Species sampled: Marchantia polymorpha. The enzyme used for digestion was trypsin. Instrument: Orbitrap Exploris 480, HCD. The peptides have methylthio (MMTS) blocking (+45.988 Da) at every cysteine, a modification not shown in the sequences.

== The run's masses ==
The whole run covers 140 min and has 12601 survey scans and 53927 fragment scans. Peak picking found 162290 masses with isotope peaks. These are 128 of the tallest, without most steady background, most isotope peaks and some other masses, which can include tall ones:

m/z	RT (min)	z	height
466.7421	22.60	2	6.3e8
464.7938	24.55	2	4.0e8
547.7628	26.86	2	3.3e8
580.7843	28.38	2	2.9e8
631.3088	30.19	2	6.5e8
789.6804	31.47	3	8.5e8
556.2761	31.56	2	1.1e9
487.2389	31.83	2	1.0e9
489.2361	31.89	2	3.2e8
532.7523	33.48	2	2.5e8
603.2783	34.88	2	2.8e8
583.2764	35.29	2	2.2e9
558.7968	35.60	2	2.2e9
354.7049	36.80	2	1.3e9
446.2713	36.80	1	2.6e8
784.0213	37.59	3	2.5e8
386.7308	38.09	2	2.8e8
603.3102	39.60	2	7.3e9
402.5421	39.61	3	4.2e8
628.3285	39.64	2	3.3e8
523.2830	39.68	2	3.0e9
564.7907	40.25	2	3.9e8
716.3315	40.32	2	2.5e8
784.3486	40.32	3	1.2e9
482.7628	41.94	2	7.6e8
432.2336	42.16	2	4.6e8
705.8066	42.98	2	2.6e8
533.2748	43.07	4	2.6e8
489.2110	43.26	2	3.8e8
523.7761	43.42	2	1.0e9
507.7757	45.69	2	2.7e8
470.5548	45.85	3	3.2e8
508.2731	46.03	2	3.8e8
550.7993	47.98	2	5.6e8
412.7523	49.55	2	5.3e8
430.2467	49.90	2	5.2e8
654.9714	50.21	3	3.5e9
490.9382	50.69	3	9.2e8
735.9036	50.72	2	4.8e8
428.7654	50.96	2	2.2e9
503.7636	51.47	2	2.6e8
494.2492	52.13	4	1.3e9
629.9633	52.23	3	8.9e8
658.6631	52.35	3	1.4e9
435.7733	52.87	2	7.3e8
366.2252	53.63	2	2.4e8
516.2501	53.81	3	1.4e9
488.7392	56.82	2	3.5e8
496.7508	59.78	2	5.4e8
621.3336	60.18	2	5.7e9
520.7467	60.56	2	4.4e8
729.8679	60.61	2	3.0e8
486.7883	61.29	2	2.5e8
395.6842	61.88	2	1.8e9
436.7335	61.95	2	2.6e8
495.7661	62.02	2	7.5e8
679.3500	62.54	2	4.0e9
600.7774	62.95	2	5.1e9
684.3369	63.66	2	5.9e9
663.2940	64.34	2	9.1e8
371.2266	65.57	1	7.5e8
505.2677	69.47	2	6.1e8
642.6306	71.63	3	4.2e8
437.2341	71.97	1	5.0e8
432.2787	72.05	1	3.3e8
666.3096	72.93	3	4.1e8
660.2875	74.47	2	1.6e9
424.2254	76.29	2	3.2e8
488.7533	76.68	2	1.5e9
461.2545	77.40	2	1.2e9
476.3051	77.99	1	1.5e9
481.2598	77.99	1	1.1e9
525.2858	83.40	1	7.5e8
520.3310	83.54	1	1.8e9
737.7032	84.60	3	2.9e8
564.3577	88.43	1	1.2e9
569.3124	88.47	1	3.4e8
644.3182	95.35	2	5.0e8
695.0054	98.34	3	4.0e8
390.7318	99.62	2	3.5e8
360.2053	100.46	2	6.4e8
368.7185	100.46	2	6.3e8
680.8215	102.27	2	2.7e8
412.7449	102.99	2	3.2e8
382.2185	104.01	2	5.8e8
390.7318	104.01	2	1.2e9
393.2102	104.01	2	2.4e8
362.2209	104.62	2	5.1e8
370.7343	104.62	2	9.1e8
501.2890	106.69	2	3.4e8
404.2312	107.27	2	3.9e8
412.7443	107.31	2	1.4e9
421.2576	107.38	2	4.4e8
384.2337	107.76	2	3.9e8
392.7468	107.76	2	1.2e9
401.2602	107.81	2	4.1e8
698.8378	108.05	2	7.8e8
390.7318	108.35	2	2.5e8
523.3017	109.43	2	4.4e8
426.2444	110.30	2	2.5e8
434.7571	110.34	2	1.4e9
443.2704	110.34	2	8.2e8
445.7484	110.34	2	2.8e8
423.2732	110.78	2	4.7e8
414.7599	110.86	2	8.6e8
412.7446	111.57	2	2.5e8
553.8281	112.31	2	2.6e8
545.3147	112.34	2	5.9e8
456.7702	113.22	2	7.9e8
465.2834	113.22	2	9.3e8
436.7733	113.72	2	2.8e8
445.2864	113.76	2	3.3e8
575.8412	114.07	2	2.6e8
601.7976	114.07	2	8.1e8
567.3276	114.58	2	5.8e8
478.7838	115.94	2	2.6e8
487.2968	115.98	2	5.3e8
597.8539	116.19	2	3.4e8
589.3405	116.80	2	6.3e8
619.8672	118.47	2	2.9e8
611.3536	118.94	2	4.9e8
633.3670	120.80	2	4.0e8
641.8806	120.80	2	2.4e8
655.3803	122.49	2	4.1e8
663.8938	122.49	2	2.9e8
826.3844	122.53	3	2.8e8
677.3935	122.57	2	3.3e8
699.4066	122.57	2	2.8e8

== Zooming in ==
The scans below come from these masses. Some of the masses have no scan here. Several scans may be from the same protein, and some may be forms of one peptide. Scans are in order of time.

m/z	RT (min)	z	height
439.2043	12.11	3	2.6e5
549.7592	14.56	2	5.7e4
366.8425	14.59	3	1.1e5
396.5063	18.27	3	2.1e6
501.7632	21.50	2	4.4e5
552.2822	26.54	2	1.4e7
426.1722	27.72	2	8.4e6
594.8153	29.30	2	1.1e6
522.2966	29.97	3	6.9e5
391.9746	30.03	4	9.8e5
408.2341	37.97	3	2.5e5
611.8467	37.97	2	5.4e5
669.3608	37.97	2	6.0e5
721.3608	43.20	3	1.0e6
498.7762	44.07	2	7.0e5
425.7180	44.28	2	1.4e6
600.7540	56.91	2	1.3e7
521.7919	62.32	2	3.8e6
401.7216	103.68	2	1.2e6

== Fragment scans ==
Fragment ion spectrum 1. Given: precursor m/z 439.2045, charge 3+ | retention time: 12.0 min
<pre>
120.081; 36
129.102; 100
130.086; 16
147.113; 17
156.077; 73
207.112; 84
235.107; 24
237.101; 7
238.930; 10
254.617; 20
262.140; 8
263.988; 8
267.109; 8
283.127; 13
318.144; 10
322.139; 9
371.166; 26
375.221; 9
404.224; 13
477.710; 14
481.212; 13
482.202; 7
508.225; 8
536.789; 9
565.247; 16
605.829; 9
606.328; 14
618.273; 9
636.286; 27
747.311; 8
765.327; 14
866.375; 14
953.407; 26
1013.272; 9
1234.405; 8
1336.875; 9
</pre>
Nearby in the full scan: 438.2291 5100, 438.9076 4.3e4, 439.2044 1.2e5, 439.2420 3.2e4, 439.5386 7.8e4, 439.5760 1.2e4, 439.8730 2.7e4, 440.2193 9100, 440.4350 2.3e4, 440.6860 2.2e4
Marked peaks:
156.077,y1 +H
371.166,y3 +SQ
508.225,y4 +H
254.617,y4²⁺
565.247,y5 +G
283.127,y5²⁺
636.286,y6 +A
765.327,y7 +E
866.375,y8 +T
953.407,y9 +S
267.109,y2-NH3
618.273,y6-H2O
747.311,y7-H2O
207.112,internal-SF-CO
235.107,internal-SF
322.139,internal-SFS
120.081,F immonium
First choice: KSFSTEAGHSQH
Confidence in the match: 99%

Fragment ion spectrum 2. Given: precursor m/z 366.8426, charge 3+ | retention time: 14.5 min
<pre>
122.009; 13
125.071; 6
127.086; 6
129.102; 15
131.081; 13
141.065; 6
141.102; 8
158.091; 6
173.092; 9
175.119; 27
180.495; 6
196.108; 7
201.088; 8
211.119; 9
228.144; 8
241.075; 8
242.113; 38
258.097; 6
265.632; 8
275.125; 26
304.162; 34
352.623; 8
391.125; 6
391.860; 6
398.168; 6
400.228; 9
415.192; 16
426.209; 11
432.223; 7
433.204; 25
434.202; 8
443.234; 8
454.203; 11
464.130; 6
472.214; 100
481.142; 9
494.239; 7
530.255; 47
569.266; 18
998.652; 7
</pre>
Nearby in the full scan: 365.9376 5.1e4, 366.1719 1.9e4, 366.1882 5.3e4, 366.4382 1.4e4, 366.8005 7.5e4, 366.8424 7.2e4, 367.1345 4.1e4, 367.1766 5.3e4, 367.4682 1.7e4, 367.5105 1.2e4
Marked peaks:
175.119,y1 +R
304.162,y2 +E
433.204,y3 +E
530.255,y4 +P
265.632,y4²⁺
228.144,b2 +AR
472.214,b4 +ED
569.266,b5 +P
158.091,y1-NH3
415.192,y3-H2O
211.119,b2-NH3
454.203,b4-H2O
First choice: AREDPPEER
Confidence in the match: 99%

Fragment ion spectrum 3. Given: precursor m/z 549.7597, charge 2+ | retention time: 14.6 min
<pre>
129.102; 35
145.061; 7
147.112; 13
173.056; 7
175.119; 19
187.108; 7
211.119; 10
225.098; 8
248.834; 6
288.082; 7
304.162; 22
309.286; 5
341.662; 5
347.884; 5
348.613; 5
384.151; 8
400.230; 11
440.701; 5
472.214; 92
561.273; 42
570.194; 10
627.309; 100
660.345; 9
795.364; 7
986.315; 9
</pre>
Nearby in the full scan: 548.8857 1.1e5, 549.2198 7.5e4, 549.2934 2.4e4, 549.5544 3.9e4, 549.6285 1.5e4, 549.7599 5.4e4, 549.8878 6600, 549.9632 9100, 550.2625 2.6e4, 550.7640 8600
Same neutral mass as scan 2, in a different charge state and at about the same time. Shared peaks include that scan's b4, y1 and y2.
Marked peaks:
175.119,y1 +R
304.162,y2 +E
627.309,y5 +PPE
472.214,b4
795.364,b7 +PPE
211.119,b2-NH3
First choice: AREDPPEER
Confidence in the match: 90%

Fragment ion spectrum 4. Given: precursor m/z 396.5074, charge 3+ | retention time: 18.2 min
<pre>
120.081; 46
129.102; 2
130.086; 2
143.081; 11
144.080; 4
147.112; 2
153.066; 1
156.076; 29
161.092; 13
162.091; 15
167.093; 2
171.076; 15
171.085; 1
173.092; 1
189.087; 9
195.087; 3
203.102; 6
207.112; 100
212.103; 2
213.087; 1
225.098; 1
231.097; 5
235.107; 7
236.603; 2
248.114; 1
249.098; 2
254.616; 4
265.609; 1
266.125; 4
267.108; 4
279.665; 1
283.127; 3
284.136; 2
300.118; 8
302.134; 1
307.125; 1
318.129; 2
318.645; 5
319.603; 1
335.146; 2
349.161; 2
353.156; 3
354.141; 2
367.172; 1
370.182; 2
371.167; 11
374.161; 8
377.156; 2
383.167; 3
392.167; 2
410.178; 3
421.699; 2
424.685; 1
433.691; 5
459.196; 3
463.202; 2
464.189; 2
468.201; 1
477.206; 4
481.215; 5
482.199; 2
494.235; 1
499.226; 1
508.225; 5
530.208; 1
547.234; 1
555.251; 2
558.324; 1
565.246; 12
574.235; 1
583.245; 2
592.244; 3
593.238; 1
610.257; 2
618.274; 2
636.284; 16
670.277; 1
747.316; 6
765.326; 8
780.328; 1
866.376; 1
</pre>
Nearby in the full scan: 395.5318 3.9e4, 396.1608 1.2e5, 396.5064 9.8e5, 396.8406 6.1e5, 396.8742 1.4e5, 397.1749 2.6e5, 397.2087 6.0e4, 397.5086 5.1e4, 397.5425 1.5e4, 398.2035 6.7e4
Against scan 1, this peptide measures about 128.09 Da lighter. The peaks in common include scan 1's y3, y4, y4²⁺, y5, y5²⁺, y6, y7 and y8.
Marked peaks:
156.076,y1 +H
284.136,y2 +Q
371.167,y3 +S
508.225,y4 +H
254.616,y4²⁺
565.246,y5 +G
283.127,y5²⁺
636.284,y6 +A
318.645,y6²⁺
765.326,y7 +E
383.167,y7²⁺
866.376,y8 +T
433.691,y8²⁺
477.206,y9²⁺ +S
235.107,b2 +SF
266.125,y2-H2O
267.108,y2-NH3
353.156,y3-H2O
354.141,y3-NH3
547.234,y5-H2O
618.274,y6-H2O
747.316,y7-H2O
374.161,y7-H2O²⁺
424.685,y8-H2O²⁺
468.201,y9-H2O²⁺
207.112,a2
161.092,internal-ST-CO
167.093,internal-GH-CO
171.076,internal-ST-H2O
189.087,internal-ST
195.087,internal-GH
203.102,internal-TE-CO
213.087,internal-TE-H2O
225.098,internal-HS
231.097,internal-TE
300.118,internal-STE-H2O
302.134,internal-TEA
318.129,internal-STE
410.178,internal-GHSQ
120.081,F immonium
First choice: SFSTEAGHSQH
Confidence in the match: 99%

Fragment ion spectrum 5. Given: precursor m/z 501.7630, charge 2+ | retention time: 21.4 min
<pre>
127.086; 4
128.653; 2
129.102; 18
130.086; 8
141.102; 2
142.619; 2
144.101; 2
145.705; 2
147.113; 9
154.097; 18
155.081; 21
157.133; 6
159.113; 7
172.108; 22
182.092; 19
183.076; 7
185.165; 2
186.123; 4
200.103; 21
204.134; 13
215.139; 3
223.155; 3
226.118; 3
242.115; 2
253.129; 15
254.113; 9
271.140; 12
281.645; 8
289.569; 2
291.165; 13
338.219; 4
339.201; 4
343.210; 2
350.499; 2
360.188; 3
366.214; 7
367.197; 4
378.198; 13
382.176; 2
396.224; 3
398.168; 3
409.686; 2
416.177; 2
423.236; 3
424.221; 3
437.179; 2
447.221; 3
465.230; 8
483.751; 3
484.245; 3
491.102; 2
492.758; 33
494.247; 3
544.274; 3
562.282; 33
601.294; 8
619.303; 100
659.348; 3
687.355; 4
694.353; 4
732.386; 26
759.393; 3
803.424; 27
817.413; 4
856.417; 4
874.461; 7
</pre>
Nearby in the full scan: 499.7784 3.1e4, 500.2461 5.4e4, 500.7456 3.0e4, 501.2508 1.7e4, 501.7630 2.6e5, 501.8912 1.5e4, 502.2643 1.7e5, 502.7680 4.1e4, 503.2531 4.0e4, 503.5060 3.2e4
Marked peaks:
147.113,y1 +K
204.134,y2 +G
291.165,y3 +S
378.198,y4 +S
465.230,y5 +S
562.282,y6 +P
281.645,y6²⁺
619.303,y7 +G
732.386,y8 +L
803.424,y9 +A
874.461,y10 +A
200.103,b2 +QA
271.140,b3 +A
856.417,b10
129.102,y1-H2O
130.086,y1-NH3
186.123,y2-H2O
360.188,y4-H2O
447.221,y5-H2O
544.274,y6-H2O
601.294,y7-H2O
182.092,b2-H2O
183.076,b2-NH3
253.129,b3-H2O
254.113,b3-NH3
366.214,b4-H2O
367.197,b4-NH3
423.236,b5-H2O
424.221,b5-NH3
694.353,b8-H2O
172.108,a2
492.758,p-H2O²⁺
127.086,internal-GP-CO
155.081,internal-GP
242.115,internal-GPS
339.201,internal-ALGP
416.177,internal-PSSSG
First choice: QAALGPSSSGK
Confidence in the match: 99%

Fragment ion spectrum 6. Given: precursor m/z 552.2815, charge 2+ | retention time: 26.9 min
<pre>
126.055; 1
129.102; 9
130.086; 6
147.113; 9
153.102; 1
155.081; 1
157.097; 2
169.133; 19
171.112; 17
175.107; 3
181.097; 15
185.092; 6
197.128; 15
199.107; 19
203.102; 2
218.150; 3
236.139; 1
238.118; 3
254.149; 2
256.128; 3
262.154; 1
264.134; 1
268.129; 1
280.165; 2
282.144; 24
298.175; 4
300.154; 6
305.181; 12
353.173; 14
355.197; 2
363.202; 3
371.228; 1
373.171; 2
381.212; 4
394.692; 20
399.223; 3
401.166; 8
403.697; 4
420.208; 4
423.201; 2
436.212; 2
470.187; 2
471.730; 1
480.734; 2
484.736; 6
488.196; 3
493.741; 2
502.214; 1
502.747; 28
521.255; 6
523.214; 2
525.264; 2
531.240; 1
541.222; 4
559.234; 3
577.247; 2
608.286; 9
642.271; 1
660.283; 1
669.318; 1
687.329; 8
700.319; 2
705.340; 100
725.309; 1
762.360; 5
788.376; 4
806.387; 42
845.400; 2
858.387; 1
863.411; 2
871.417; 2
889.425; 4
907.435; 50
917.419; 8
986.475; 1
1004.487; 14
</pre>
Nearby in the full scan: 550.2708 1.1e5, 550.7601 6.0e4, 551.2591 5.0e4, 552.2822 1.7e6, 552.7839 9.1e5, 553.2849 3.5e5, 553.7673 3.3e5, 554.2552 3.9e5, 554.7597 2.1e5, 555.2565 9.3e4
Marked peaks:
147.113,y1 +K
218.150,y2 +A
305.181,y3 +S
420.208,y4 +D
521.255,y5 +T
608.286,y6 +S
705.340,y7 +P
353.173,y7²⁺
806.387,y8 +T
403.697,y8²⁺
907.435,y9 +T
1004.487,y10 +P
502.747,y10²⁺
197.128,b2 +VP
298.175,b3 +T
399.223,b4 +T
129.102,y1-H2O
130.086,y1-NH3
687.329,y7-H2O
788.376,y8-H2O
394.692,y8-H2O²⁺
889.425,y9-H2O
986.475,y10-H2O
493.741,y10-H2O²⁺
280.165,b3-H2O
381.212,b4-H2O
169.133,a2
371.228,a4
157.097,internal-PS-CO
171.112,internal-PT-CO
175.107,internal-TT-CO
181.097,internal-PT-H2O
185.092,internal-PS
199.107,internal-PT
203.102,internal-TT
282.144,internal-PTT-H2O
300.154,internal-PTT
401.166,internal-PSTD
488.196,internal-PSTDS
559.234,internal-PSTDSA
First choice: VPTTPSTDSAK
Confidence in the match: 99%

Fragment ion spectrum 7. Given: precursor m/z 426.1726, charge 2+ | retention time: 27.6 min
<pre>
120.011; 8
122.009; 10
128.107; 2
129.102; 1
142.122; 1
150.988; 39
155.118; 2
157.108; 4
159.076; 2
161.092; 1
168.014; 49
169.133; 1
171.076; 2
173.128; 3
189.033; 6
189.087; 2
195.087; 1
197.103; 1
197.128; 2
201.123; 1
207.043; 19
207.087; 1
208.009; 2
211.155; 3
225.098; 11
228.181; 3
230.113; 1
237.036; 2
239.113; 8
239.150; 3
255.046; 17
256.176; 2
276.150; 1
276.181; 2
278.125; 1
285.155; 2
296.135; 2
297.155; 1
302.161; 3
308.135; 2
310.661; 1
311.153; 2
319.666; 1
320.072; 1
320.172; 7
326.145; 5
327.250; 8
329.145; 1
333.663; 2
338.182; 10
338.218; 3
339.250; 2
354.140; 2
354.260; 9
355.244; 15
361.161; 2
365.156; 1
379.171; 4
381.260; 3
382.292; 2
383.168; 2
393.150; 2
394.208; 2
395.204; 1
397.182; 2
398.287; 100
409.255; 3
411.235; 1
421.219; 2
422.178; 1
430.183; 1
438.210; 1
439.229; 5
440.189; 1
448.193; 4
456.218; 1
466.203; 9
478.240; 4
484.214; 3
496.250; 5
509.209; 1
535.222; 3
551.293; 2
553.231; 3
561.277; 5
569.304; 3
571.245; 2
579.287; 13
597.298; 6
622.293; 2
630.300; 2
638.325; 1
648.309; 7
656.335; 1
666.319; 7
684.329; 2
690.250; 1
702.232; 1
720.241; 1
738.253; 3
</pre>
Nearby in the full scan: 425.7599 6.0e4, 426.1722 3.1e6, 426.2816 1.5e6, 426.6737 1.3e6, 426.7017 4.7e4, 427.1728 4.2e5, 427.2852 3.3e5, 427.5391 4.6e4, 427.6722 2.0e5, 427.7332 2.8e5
Marked peaks:
168.014,y1 +C
255.046,y2 +S
738.253,y7
201.123,b2 +LS
338.182,b3 +H
439.229,b4 +T
496.250,b5 +G
597.298,b6 +T
684.329,b7 +S
237.036,y2-H2O
720.241,y7-H2O
320.172,b3-H2O
421.219,b4-H2O
478.240,b5-H2O
579.287,b6-H2O
666.319,b7-H2O
333.663,b7-H2O²⁺
173.128,a2
411.235,a4
569.304,a6
656.335,a7
278.125,internal-HTG-H2O
296.135,internal-HTG
308.135,internal-SHT-H2O
326.145,internal-SHT
383.168,internal-SHTG
397.182,internal-HTGT
First choice: LSHTGTSC
Confidence in the match: 99%

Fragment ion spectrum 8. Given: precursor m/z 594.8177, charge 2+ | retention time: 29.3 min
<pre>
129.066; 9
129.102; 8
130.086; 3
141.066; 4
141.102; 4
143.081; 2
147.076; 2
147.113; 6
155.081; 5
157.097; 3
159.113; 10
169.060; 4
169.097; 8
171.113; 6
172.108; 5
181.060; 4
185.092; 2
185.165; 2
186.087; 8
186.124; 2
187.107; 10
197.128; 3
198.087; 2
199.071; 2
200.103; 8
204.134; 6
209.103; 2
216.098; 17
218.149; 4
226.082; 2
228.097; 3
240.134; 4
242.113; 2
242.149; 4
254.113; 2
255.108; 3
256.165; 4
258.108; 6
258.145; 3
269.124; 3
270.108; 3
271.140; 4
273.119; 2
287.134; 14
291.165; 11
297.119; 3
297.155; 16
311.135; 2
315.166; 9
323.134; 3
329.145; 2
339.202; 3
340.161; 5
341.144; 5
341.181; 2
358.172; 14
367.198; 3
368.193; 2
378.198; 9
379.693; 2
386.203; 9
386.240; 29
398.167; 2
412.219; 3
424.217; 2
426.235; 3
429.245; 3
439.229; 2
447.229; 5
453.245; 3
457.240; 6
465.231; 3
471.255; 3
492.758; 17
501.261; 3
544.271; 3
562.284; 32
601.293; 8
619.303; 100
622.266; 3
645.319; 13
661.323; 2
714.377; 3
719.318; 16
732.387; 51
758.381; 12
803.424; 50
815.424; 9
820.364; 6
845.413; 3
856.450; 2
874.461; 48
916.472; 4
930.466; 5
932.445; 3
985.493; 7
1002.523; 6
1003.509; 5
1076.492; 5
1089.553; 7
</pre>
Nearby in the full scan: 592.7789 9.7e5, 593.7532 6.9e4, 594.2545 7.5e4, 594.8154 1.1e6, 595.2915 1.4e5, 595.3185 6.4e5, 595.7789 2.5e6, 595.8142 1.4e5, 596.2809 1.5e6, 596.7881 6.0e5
Relative to scan 5, this peptide measures about 186.11 Da heavier. Recurring here: that scan's y3, y4, y5, y6, y7, y8, y9 and y10. Moved by the same mass: that scan's b2 to 386.203 (b4 here), b3 to 457.240 (b5 here).
Marked peaks:
147.113,y1 +K
204.134,y2 +G
291.165,y3 +S
378.198,y4 +S
465.231,y5 +S
562.284,y6 +P
619.303,y7 +G
732.387,y8 +L
803.424,y9 +A
874.461,y10 +A
1002.523,y11 +Q
1089.553,y12 +S
187.107,b2 +VS
315.166,b3 +Q
386.203,b4 +A
457.240,b5 +A
985.493,b11
129.102,y1-H2O
130.086,y1-NH3
186.124,y2-H2O
544.271,y6-H2O
601.293,y7-H2O
714.377,y8-H2O
856.450,y10-H2O
492.758,y11-H2O²⁺
169.097,b2-H2O
297.155,b3-H2O
368.193,b4-H2O
439.229,b5-H2O
159.113,a2
429.245,a5
143.081,internal-AA
155.081,internal-GP
157.097,internal-PS-CO
171.113,internal-LG
172.108,internal-QA-CO
185.092,internal-PS
198.087,internal-SQ-H2O
200.103,internal-QA
216.098,internal-SQ
242.113,internal-GPS
242.149,internal-ALG
256.165,internal-AAL
269.124,internal-SQA-H2O
271.140,internal-QAA
287.134,internal-SQA
329.145,internal-GPSS
339.202,internal-ALGP
358.172,internal-SQAA
First choice: VSQAALGPSSSGK
Confidence in the match: 90%

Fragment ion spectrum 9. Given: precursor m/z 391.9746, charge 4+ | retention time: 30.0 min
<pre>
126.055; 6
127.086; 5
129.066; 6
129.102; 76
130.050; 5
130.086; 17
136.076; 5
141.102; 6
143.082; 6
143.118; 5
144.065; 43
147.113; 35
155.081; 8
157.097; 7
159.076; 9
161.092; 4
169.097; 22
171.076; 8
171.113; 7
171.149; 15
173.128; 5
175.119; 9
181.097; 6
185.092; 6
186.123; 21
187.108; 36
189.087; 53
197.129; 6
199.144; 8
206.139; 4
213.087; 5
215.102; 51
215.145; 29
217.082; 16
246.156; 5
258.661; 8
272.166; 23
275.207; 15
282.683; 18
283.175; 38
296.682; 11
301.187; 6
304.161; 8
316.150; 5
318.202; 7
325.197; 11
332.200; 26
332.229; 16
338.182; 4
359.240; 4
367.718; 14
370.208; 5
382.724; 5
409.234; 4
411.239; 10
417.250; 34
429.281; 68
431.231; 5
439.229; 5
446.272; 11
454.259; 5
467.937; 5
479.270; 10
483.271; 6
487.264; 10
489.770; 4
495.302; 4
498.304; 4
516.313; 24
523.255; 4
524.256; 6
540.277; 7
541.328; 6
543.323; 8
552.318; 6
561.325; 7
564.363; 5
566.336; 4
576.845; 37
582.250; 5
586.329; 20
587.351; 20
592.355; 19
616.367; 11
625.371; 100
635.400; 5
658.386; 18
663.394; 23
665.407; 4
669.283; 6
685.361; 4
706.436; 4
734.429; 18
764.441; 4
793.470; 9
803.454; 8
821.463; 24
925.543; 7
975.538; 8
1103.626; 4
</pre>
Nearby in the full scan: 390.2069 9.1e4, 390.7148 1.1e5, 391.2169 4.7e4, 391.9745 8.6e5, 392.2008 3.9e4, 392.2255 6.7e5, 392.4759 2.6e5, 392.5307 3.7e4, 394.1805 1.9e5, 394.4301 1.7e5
Marked peaks:
147.113,y1 +K
275.207,y2 +K
332.229,y3 +G
429.281,y4 +P
215.145,y4²⁺
516.313,y5 +S
258.661,y5²⁺
587.351,y6 +A
658.386,y7 +A
925.543,y10 +PGL
541.328,y11²⁺ +R
576.845,y12²⁺ +A
625.371,y13²⁺ +P
417.250,y13³⁺
215.102,b2 +VD
316.150,b3 +T
489.770,b10²⁺
129.102,y1-H2O
130.086,y1-NH3
498.304,y5-H2O
616.367,y13-H2O²⁺
187.108,a2
283.175,internal-PGK
325.197,internal-PAR
370.208,internal-SPGK
479.270,internal-PARPG
592.355,internal-PARPGL
First choice: VDTPARPGLAASPGKK
Confidence in the match: 99%

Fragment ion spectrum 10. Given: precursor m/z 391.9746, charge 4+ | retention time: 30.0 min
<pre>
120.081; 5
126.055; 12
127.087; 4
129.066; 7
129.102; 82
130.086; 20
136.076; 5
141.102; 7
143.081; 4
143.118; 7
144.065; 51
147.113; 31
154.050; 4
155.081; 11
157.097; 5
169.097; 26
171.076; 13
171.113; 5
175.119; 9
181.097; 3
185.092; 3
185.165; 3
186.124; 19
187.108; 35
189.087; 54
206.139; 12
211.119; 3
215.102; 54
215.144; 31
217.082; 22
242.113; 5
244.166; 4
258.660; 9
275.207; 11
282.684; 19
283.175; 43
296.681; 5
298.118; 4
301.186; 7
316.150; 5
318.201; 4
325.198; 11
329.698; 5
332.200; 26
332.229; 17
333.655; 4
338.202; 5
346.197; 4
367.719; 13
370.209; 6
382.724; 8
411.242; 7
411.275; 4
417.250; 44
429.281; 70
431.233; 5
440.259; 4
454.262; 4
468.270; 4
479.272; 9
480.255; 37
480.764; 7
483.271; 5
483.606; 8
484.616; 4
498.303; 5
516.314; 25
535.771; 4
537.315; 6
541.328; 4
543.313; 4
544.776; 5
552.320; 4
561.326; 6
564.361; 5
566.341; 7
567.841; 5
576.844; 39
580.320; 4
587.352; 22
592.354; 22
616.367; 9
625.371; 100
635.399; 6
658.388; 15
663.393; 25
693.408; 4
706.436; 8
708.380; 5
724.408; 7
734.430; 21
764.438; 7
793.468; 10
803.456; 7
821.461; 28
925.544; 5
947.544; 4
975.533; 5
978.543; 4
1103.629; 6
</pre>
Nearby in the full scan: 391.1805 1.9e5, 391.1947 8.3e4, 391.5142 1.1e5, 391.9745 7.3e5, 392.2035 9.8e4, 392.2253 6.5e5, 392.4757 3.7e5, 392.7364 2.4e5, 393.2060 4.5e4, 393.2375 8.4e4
The same precursor as scan 9 and at about the same time. The peaks in common include scan 9's y5²⁺, y6, y7, y10, y11²⁺, y12²⁺, y13²⁺ and y13³⁺.
Marked peaks:
147.113,y1 +K
275.207,y2 +K
332.229,y3 +G
429.281,y4 +P
215.144,y4²⁺
516.314,y5 +S
258.660,y5²⁺
587.352,y6 +A
658.388,y7 +A
329.698,y7²⁺
925.544,y10 +PGL
541.328,y11²⁺ +R
576.844,y12²⁺ +A
625.371,y13²⁺ +P
417.250,y13³⁺
215.102,b2 +VD
316.150,b3 +T
978.543,b10
129.102,y1-H2O
130.086,y1-NH3
411.275,y4-H2O
498.303,y5-H2O
567.841,y12-H2O²⁺
616.367,y13-H2O²⁺
724.408,y15-H2O²⁺
480.764,b10-H2O²⁺
187.108,a2
127.087,internal-PG-CO
141.102,internal-PA-CO
143.081,internal-AA
143.118,internal-GL-CO
155.081,internal-PG
157.097,internal-SP-CO
169.097,internal-PA
171.113,internal-GL
185.092,internal-SP
186.124,internal-GK
189.087,internal-DT-CO
217.082,internal-DT
242.113,internal-SPG
283.175,internal-PGK
325.198,internal-PAR
370.209,internal-SPGK
479.272,internal-PARPG
592.354,internal-PARPGL
First choice: VDTPARPGLAASPGKK
Confidence in the match: 99%

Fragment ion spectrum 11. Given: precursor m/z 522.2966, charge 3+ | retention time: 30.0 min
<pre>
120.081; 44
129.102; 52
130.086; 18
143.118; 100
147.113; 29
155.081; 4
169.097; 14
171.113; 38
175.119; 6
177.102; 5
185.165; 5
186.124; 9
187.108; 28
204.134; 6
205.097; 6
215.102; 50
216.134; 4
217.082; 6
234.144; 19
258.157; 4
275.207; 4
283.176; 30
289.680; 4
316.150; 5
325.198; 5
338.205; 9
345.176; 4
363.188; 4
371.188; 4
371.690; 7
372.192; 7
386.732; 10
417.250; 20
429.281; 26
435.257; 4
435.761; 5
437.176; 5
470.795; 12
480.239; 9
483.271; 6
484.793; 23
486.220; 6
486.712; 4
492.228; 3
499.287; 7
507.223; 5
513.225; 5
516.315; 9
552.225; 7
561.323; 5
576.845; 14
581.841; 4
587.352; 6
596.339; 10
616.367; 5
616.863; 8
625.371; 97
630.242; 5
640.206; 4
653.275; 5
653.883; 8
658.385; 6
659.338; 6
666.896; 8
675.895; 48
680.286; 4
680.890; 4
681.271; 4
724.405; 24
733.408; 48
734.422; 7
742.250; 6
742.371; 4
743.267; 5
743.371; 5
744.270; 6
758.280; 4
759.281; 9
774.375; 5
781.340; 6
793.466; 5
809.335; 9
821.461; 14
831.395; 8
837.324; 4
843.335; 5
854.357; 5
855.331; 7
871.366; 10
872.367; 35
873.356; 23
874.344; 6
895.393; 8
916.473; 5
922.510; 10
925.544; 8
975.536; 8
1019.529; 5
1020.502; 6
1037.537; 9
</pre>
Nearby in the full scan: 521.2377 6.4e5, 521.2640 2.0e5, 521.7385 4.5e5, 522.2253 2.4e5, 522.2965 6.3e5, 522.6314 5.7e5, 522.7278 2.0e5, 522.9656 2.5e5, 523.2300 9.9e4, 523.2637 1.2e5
Same neutral mass as scan 9, at another charge and at about the same time. Recurring here: that scan's y4, y5, y6, y7, y10, y12²⁺, y13²⁺ and y13³⁺.
Marked peaks:
147.113,y1 +K
275.207,y2 +K
429.281,y4 +PG
516.315,y5 +S
587.352,y6 +A
658.385,y7 +A
925.544,y10 +PGL
576.845,y12²⁺ +AR
625.371,y13²⁺ +P
417.250,y13³⁺
675.895,y14²⁺ +T
733.408,y15²⁺ +D
215.102,b2 +VD
316.150,b3 +T
129.102,y1-H2O
130.086,y1-NH3
499.287,y5-NH3
616.367,y13-H2O²⁺
616.863,y13-NH3²⁺
666.896,y14-H2O²⁺
724.405,y15-H2O²⁺
187.108,a2
283.176,internal-PGK
325.198,internal-PAR
First choice: VDTPARPGLAASPGKK
Confidence in the match: 99%

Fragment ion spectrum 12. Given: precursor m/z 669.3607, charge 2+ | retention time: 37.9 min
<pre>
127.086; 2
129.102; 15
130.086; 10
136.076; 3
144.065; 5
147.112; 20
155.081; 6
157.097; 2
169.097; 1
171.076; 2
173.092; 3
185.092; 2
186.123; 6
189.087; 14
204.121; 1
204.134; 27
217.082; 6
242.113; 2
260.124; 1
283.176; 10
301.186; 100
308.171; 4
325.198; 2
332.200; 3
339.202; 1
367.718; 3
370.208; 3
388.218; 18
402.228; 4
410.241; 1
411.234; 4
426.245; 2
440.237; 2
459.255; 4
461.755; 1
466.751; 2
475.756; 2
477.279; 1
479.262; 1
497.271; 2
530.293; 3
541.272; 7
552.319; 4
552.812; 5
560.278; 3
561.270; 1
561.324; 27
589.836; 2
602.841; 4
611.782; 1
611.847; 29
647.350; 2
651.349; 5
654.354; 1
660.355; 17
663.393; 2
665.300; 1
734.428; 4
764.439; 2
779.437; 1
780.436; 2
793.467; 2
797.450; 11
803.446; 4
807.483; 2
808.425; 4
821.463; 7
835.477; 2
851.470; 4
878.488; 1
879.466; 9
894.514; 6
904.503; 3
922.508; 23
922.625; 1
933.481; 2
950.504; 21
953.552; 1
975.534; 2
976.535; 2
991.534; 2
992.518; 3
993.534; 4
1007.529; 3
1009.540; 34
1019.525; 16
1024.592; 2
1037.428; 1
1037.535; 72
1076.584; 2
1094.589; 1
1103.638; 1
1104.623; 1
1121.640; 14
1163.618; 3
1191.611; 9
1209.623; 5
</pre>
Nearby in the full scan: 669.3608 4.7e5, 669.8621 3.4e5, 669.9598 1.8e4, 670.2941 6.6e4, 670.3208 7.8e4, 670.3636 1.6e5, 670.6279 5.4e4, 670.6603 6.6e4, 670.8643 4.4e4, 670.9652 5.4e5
Marked peaks:
147.112,y1 +K
204.134,y2 +G
301.186,y3 +P
388.218,y4 +S
459.255,y5 +A
530.293,y6 +A
797.450,y9 +PGL
953.552,y10 +R
477.279,y10²⁺
1024.592,y11 +A
1121.640,y12 +P
561.324,y12²⁺
611.847,y13²⁺ +T
217.082,b2 +DT
541.272,b5 +PAR
808.425,b8 +PGL
879.466,b9 +A
440.237,b9²⁺
950.504,b10 +A
475.756,b10²⁺
1037.535,b11 +S
1191.611,b13 +PG
129.102,y1-H2O
130.086,y1-NH3
186.123,y2-H2O
283.176,y3-H2O
370.208,y4-H2O
779.437,y9-H2O
1103.638,y12-H2O
1104.623,y12-NH3
552.319,y12-H2O²⁺
552.812,y12-NH3²⁺
602.841,y13-H2O²⁺
933.481,b10-NH3
466.751,b10-H2O²⁺
1019.525,b11-H2O
189.087,a2
780.436,a8
851.470,a9
922.508,a10
1009.540,a11
1163.618,a13
660.355,p-H2O²⁺
127.086,internal-PG-CO
155.081,internal-PG
157.097,internal-SP-CO
169.097,internal-PA
185.092,internal-SP
242.113,internal-SPG
325.198,internal-PAR
339.202,internal-PGLA
410.241,internal-PGLAA
426.245,internal-TPAR
497.271,internal-PGLAAS
First choice: DTPARPGLAASPGK
Confidence in the match: 99%

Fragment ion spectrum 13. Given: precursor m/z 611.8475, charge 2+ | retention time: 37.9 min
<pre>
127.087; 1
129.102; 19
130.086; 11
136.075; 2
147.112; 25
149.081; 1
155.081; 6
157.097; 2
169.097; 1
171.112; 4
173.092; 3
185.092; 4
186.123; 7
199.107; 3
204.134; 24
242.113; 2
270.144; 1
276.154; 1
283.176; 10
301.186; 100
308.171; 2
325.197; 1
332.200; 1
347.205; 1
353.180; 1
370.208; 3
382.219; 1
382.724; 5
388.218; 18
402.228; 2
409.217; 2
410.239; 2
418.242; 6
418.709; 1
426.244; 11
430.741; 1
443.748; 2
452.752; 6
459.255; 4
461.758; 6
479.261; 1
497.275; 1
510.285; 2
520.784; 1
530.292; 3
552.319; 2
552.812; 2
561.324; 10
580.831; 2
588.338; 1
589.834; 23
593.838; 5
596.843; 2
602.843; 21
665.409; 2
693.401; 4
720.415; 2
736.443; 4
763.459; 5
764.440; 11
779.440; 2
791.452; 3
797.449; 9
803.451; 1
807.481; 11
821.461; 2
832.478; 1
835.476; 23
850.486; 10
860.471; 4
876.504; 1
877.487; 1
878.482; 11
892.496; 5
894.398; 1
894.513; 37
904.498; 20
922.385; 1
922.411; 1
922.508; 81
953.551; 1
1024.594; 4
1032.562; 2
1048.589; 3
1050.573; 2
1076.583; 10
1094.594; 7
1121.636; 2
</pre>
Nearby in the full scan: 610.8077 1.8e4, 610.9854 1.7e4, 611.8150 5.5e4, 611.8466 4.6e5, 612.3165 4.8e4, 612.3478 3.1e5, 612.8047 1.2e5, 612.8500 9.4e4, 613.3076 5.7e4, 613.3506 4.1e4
Compared with scan 12, this peptide measures about 115.03 Da lighter. The two peak together, so the shorter may have broken off the longer in the ion source. Recurring here: scan 12's y4, y5, y6, y9, y10, y11, y12 and y12²⁺. Moved by the same mass, divided by the ion's charge: scan 12's b5 to 426.244 (b4 here), b8 to 693.401 (b7 here), b9 to 764.440 (b8 here), b9²⁺ to 382.724 (b8²⁺ here), b10 to 835.476 (b9 here).
Marked peaks:
147.112,y1 +K
204.134,y2 +G
301.186,y3 +P
388.218,y4 +S
459.255,y5 +A
530.292,y6 +A
797.449,y9 +PGL
953.551,y10 +R
1024.594,y11 +A
1121.636,y12 +P
561.324,y12²⁺
199.107,b2 +TP
270.144,b3 +A
426.244,b4 +R
693.401,b7 +PGL
347.205,b7²⁺
764.440,b8 +A
382.724,b8²⁺
835.476,b9 +A
418.242,b9²⁺
922.508,b10 +S
461.758,b10²⁺
510.285,b11²⁺ +P
1076.583,b12 +G
129.102,y1-H2O
130.086,y1-NH3
186.123,y2-H2O
283.176,y3-H2O
370.208,y4-H2O
779.440,y9-H2O
552.319,y12-H2O²⁺
552.812,y12-NH3²⁺
409.217,b4-NH3
904.498,b10-H2O
452.752,b10-H2O²⁺
171.112,a2
665.409,a7
736.443,a8
807.481,a9
894.513,a10
1048.589,a12
602.843,p-H2O²⁺
127.087,internal-PG-CO
155.081,internal-PG
157.097,internal-SP-CO
169.097,internal-PA
185.092,internal-SP
242.113,internal-SPG
325.197,internal-PAR
382.219,internal-ARPG
410.239,internal-PGLAA
497.275,internal-PGLAAS
First choice: TPARPGLAASPGK
Confidence in the match: 99%

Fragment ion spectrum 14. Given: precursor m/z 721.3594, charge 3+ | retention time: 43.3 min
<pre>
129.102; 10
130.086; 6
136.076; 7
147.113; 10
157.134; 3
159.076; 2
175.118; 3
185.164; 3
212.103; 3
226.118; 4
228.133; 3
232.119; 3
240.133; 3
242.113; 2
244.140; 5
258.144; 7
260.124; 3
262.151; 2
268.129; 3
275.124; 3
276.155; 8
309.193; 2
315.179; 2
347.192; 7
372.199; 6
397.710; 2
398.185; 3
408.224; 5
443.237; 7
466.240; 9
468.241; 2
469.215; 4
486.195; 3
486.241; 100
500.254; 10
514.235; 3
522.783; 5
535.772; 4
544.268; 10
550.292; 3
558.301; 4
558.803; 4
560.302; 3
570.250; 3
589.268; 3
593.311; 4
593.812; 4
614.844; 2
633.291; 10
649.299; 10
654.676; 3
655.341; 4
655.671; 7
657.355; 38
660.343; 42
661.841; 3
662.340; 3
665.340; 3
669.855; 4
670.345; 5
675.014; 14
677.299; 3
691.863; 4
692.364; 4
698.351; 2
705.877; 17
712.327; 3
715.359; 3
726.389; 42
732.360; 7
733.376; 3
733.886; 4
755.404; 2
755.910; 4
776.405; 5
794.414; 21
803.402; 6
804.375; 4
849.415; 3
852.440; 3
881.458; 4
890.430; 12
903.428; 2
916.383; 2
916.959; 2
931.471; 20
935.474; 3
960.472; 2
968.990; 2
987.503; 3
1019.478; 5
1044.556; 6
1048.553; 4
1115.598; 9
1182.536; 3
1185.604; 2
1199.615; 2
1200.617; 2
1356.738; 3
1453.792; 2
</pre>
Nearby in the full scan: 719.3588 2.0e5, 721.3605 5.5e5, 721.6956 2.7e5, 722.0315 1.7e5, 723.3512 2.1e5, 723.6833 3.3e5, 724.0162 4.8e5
Marked peaks: no ion series assigned
First choice: no peptide assigned

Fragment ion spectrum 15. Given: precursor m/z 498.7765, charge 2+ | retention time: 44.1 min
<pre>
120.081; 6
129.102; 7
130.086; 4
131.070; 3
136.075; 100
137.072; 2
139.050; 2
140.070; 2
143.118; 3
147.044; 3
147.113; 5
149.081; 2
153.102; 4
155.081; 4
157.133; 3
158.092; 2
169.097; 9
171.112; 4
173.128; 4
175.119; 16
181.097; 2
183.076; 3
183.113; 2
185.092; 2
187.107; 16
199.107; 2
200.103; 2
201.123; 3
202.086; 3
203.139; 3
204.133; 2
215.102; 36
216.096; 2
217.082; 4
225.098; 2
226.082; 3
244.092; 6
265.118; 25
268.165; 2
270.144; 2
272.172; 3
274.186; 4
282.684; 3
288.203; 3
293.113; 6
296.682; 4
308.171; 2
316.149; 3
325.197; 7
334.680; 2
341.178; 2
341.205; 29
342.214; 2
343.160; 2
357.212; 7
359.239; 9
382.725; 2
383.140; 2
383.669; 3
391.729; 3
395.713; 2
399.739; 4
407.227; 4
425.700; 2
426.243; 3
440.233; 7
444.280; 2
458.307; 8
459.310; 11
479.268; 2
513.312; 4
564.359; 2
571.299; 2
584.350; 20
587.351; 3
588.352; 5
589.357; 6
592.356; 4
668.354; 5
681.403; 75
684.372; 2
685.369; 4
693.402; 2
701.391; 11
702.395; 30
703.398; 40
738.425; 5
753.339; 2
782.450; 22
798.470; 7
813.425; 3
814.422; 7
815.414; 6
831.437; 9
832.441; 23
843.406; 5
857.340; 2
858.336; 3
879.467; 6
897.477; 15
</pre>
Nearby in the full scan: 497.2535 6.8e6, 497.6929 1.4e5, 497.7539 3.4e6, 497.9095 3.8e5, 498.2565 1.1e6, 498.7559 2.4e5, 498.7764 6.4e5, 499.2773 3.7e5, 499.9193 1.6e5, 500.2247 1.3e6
Against scan 11, the neutral mass is about 568.33 Da lighter. Recurring here: that scan's b2 and b3. Moved by the same mass, divided by the ion's charge: scan 11's y10 to 357.212 (y4 here), y13²⁺ to 341.205 (y7²⁺ here), y14²⁺ to 391.729 (y8²⁺ here).
Marked peaks:
203.139,y2 +LA
357.212,y4 +PG
513.312,y5 +R
584.350,y6 +A
681.403,y7 +P
341.205,y7²⁺
782.450,y8 +T
391.729,y8²⁺
897.477,y9 +D
215.102,b2 +VD
316.149,b3 +T
382.725,y8-H2O²⁺
879.467,y9-H2O
440.233,y9-H2O²⁺
187.107,a2
268.165,internal-PGL
270.144,internal-TPA
325.197,internal-PAR
426.243,internal-TPAR
479.268,internal-PARPG
592.356,internal-PARPGL
First choice: VDTPARPGLA
Confidence in the match: 99%

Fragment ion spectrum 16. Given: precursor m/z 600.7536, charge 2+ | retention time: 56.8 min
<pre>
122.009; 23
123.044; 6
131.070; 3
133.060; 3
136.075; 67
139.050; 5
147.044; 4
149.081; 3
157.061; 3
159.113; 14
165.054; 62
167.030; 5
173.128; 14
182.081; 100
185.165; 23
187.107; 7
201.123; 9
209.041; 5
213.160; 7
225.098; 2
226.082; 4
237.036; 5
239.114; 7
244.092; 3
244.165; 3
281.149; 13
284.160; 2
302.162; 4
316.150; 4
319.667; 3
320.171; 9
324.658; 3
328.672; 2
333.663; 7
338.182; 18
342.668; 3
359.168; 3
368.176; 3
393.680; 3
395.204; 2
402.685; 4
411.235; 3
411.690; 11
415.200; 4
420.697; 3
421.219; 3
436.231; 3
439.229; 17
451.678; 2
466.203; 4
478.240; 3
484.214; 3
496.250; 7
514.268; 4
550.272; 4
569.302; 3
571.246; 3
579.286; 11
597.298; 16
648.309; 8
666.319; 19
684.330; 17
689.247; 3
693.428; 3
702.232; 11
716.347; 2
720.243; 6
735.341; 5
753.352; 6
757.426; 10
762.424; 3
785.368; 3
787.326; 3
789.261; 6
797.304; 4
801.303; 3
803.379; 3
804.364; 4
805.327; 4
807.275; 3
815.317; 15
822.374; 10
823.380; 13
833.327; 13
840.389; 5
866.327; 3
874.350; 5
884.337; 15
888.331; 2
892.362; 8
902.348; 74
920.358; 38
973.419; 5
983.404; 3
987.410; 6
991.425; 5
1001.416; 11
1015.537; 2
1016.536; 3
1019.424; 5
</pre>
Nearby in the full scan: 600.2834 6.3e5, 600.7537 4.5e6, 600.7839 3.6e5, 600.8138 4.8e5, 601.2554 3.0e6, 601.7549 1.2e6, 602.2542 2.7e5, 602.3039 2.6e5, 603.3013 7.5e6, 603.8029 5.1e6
Relative to scan 7, this peptide measures about 349.16 Da heavier. The peaks in common include that scan's b2, b3, b4, b5, b6 and b7.
Marked peaks:
182.081,y1 +Y
281.149,y2 +V
201.123,b2 +LS
338.182,b3 +H
439.229,b4 +T
496.250,b5 +G
597.298,b6 +T
684.330,b7 +S
342.668,b7²⁺
833.327,b8 +C
920.358,b9 +S
1019.424,b10 +V
320.171,b3-H2O
421.219,b4-H2O
478.240,b5-H2O
579.286,b6-H2O
666.319,b7-H2O
333.663,b7-H2O²⁺
815.317,b8-H2O
902.348,b9-H2O
451.678,b9-H2O²⁺
1001.416,b10-H2O
173.128,a2
411.235,a4
569.302,a6
805.327,a8
892.362,a9
991.425,a10
159.113,internal-SV-CO
187.107,internal-SV
209.041,internal-SC-CO
225.098,internal-SH
237.036,internal-SC
239.114,internal-HT
136.075,Y immonium
First choice: LSHTGTSCSVY
Confidence in the match: 99%

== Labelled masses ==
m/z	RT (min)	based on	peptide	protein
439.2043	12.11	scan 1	KSFSTEAGHSQH	C2H2-type domain-containing protein (A0AAF6BGV3)
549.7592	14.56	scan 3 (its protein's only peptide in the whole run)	AREDPPEER	CHD3-type chromatin-remodeling factor PICKLE (A0A176WQC4) (rests on one peptide)
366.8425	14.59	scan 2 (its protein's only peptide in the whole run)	AREDPPEER	CHD3-type chromatin-remodeling factor PICKLE (A0A176WQC4) (rests on one peptide)
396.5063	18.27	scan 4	SFSTEAGHSQH	C2H2-type domain-containing protein (A0AAF6BGV3)
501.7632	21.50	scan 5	QAALGPSSSGK	C2H2-type domain-containing protein (A0AAF6BGV3)
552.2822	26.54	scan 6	VPTTPSTDSAK	C2H2-type domain-containing protein (A0AAF6BGV3)
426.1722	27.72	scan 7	LSHTGTSC	C2H2-type domain-containing protein (A0AAF6BGV3)
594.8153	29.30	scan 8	VSQAALGPSSSGK	C2H2-type domain-containing protein (A0AAF6BGV3)
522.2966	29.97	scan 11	VDTPARPGLAASPGKK	C2H2-type domain-containing protein (A0AAF6BGV3)
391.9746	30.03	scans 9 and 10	VDTPARPGLAASPGKK	C2H2-type domain-containing protein (A0AAF6BGV3)
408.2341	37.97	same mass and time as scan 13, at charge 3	TPARPGLAASPGK	C2H2-type domain-containing protein (A0AAF6BGV3)
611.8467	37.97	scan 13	TPARPGLAASPGK	C2H2-type domain-containing protein (A0AAF6BGV3)
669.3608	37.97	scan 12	DTPARPGLAASPGK	C2H2-type domain-containing protein (A0AAF6BGV3)
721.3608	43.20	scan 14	unknown	-
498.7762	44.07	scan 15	VDTPARPGLA	C2H2-type domain-containing protein (A0AAF6BGV3)
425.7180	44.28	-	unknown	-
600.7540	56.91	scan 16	LSHTGTSCSVY	C2H2-type domain-containing protein (A0AAF6BGV3)
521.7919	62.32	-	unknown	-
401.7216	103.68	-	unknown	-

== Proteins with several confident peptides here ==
- Scans 1, 4, 5, 6, 7, 8, 9, 10, 11, 12, 13, 15 and 16: 11 peptides of C2H2-type domain-containing protein (Mp_5g10240, A0AAF6BGV3). These scans cover residues 26-38, 78-88, 261-276, 337-347 and 360-371 of its 381 residues.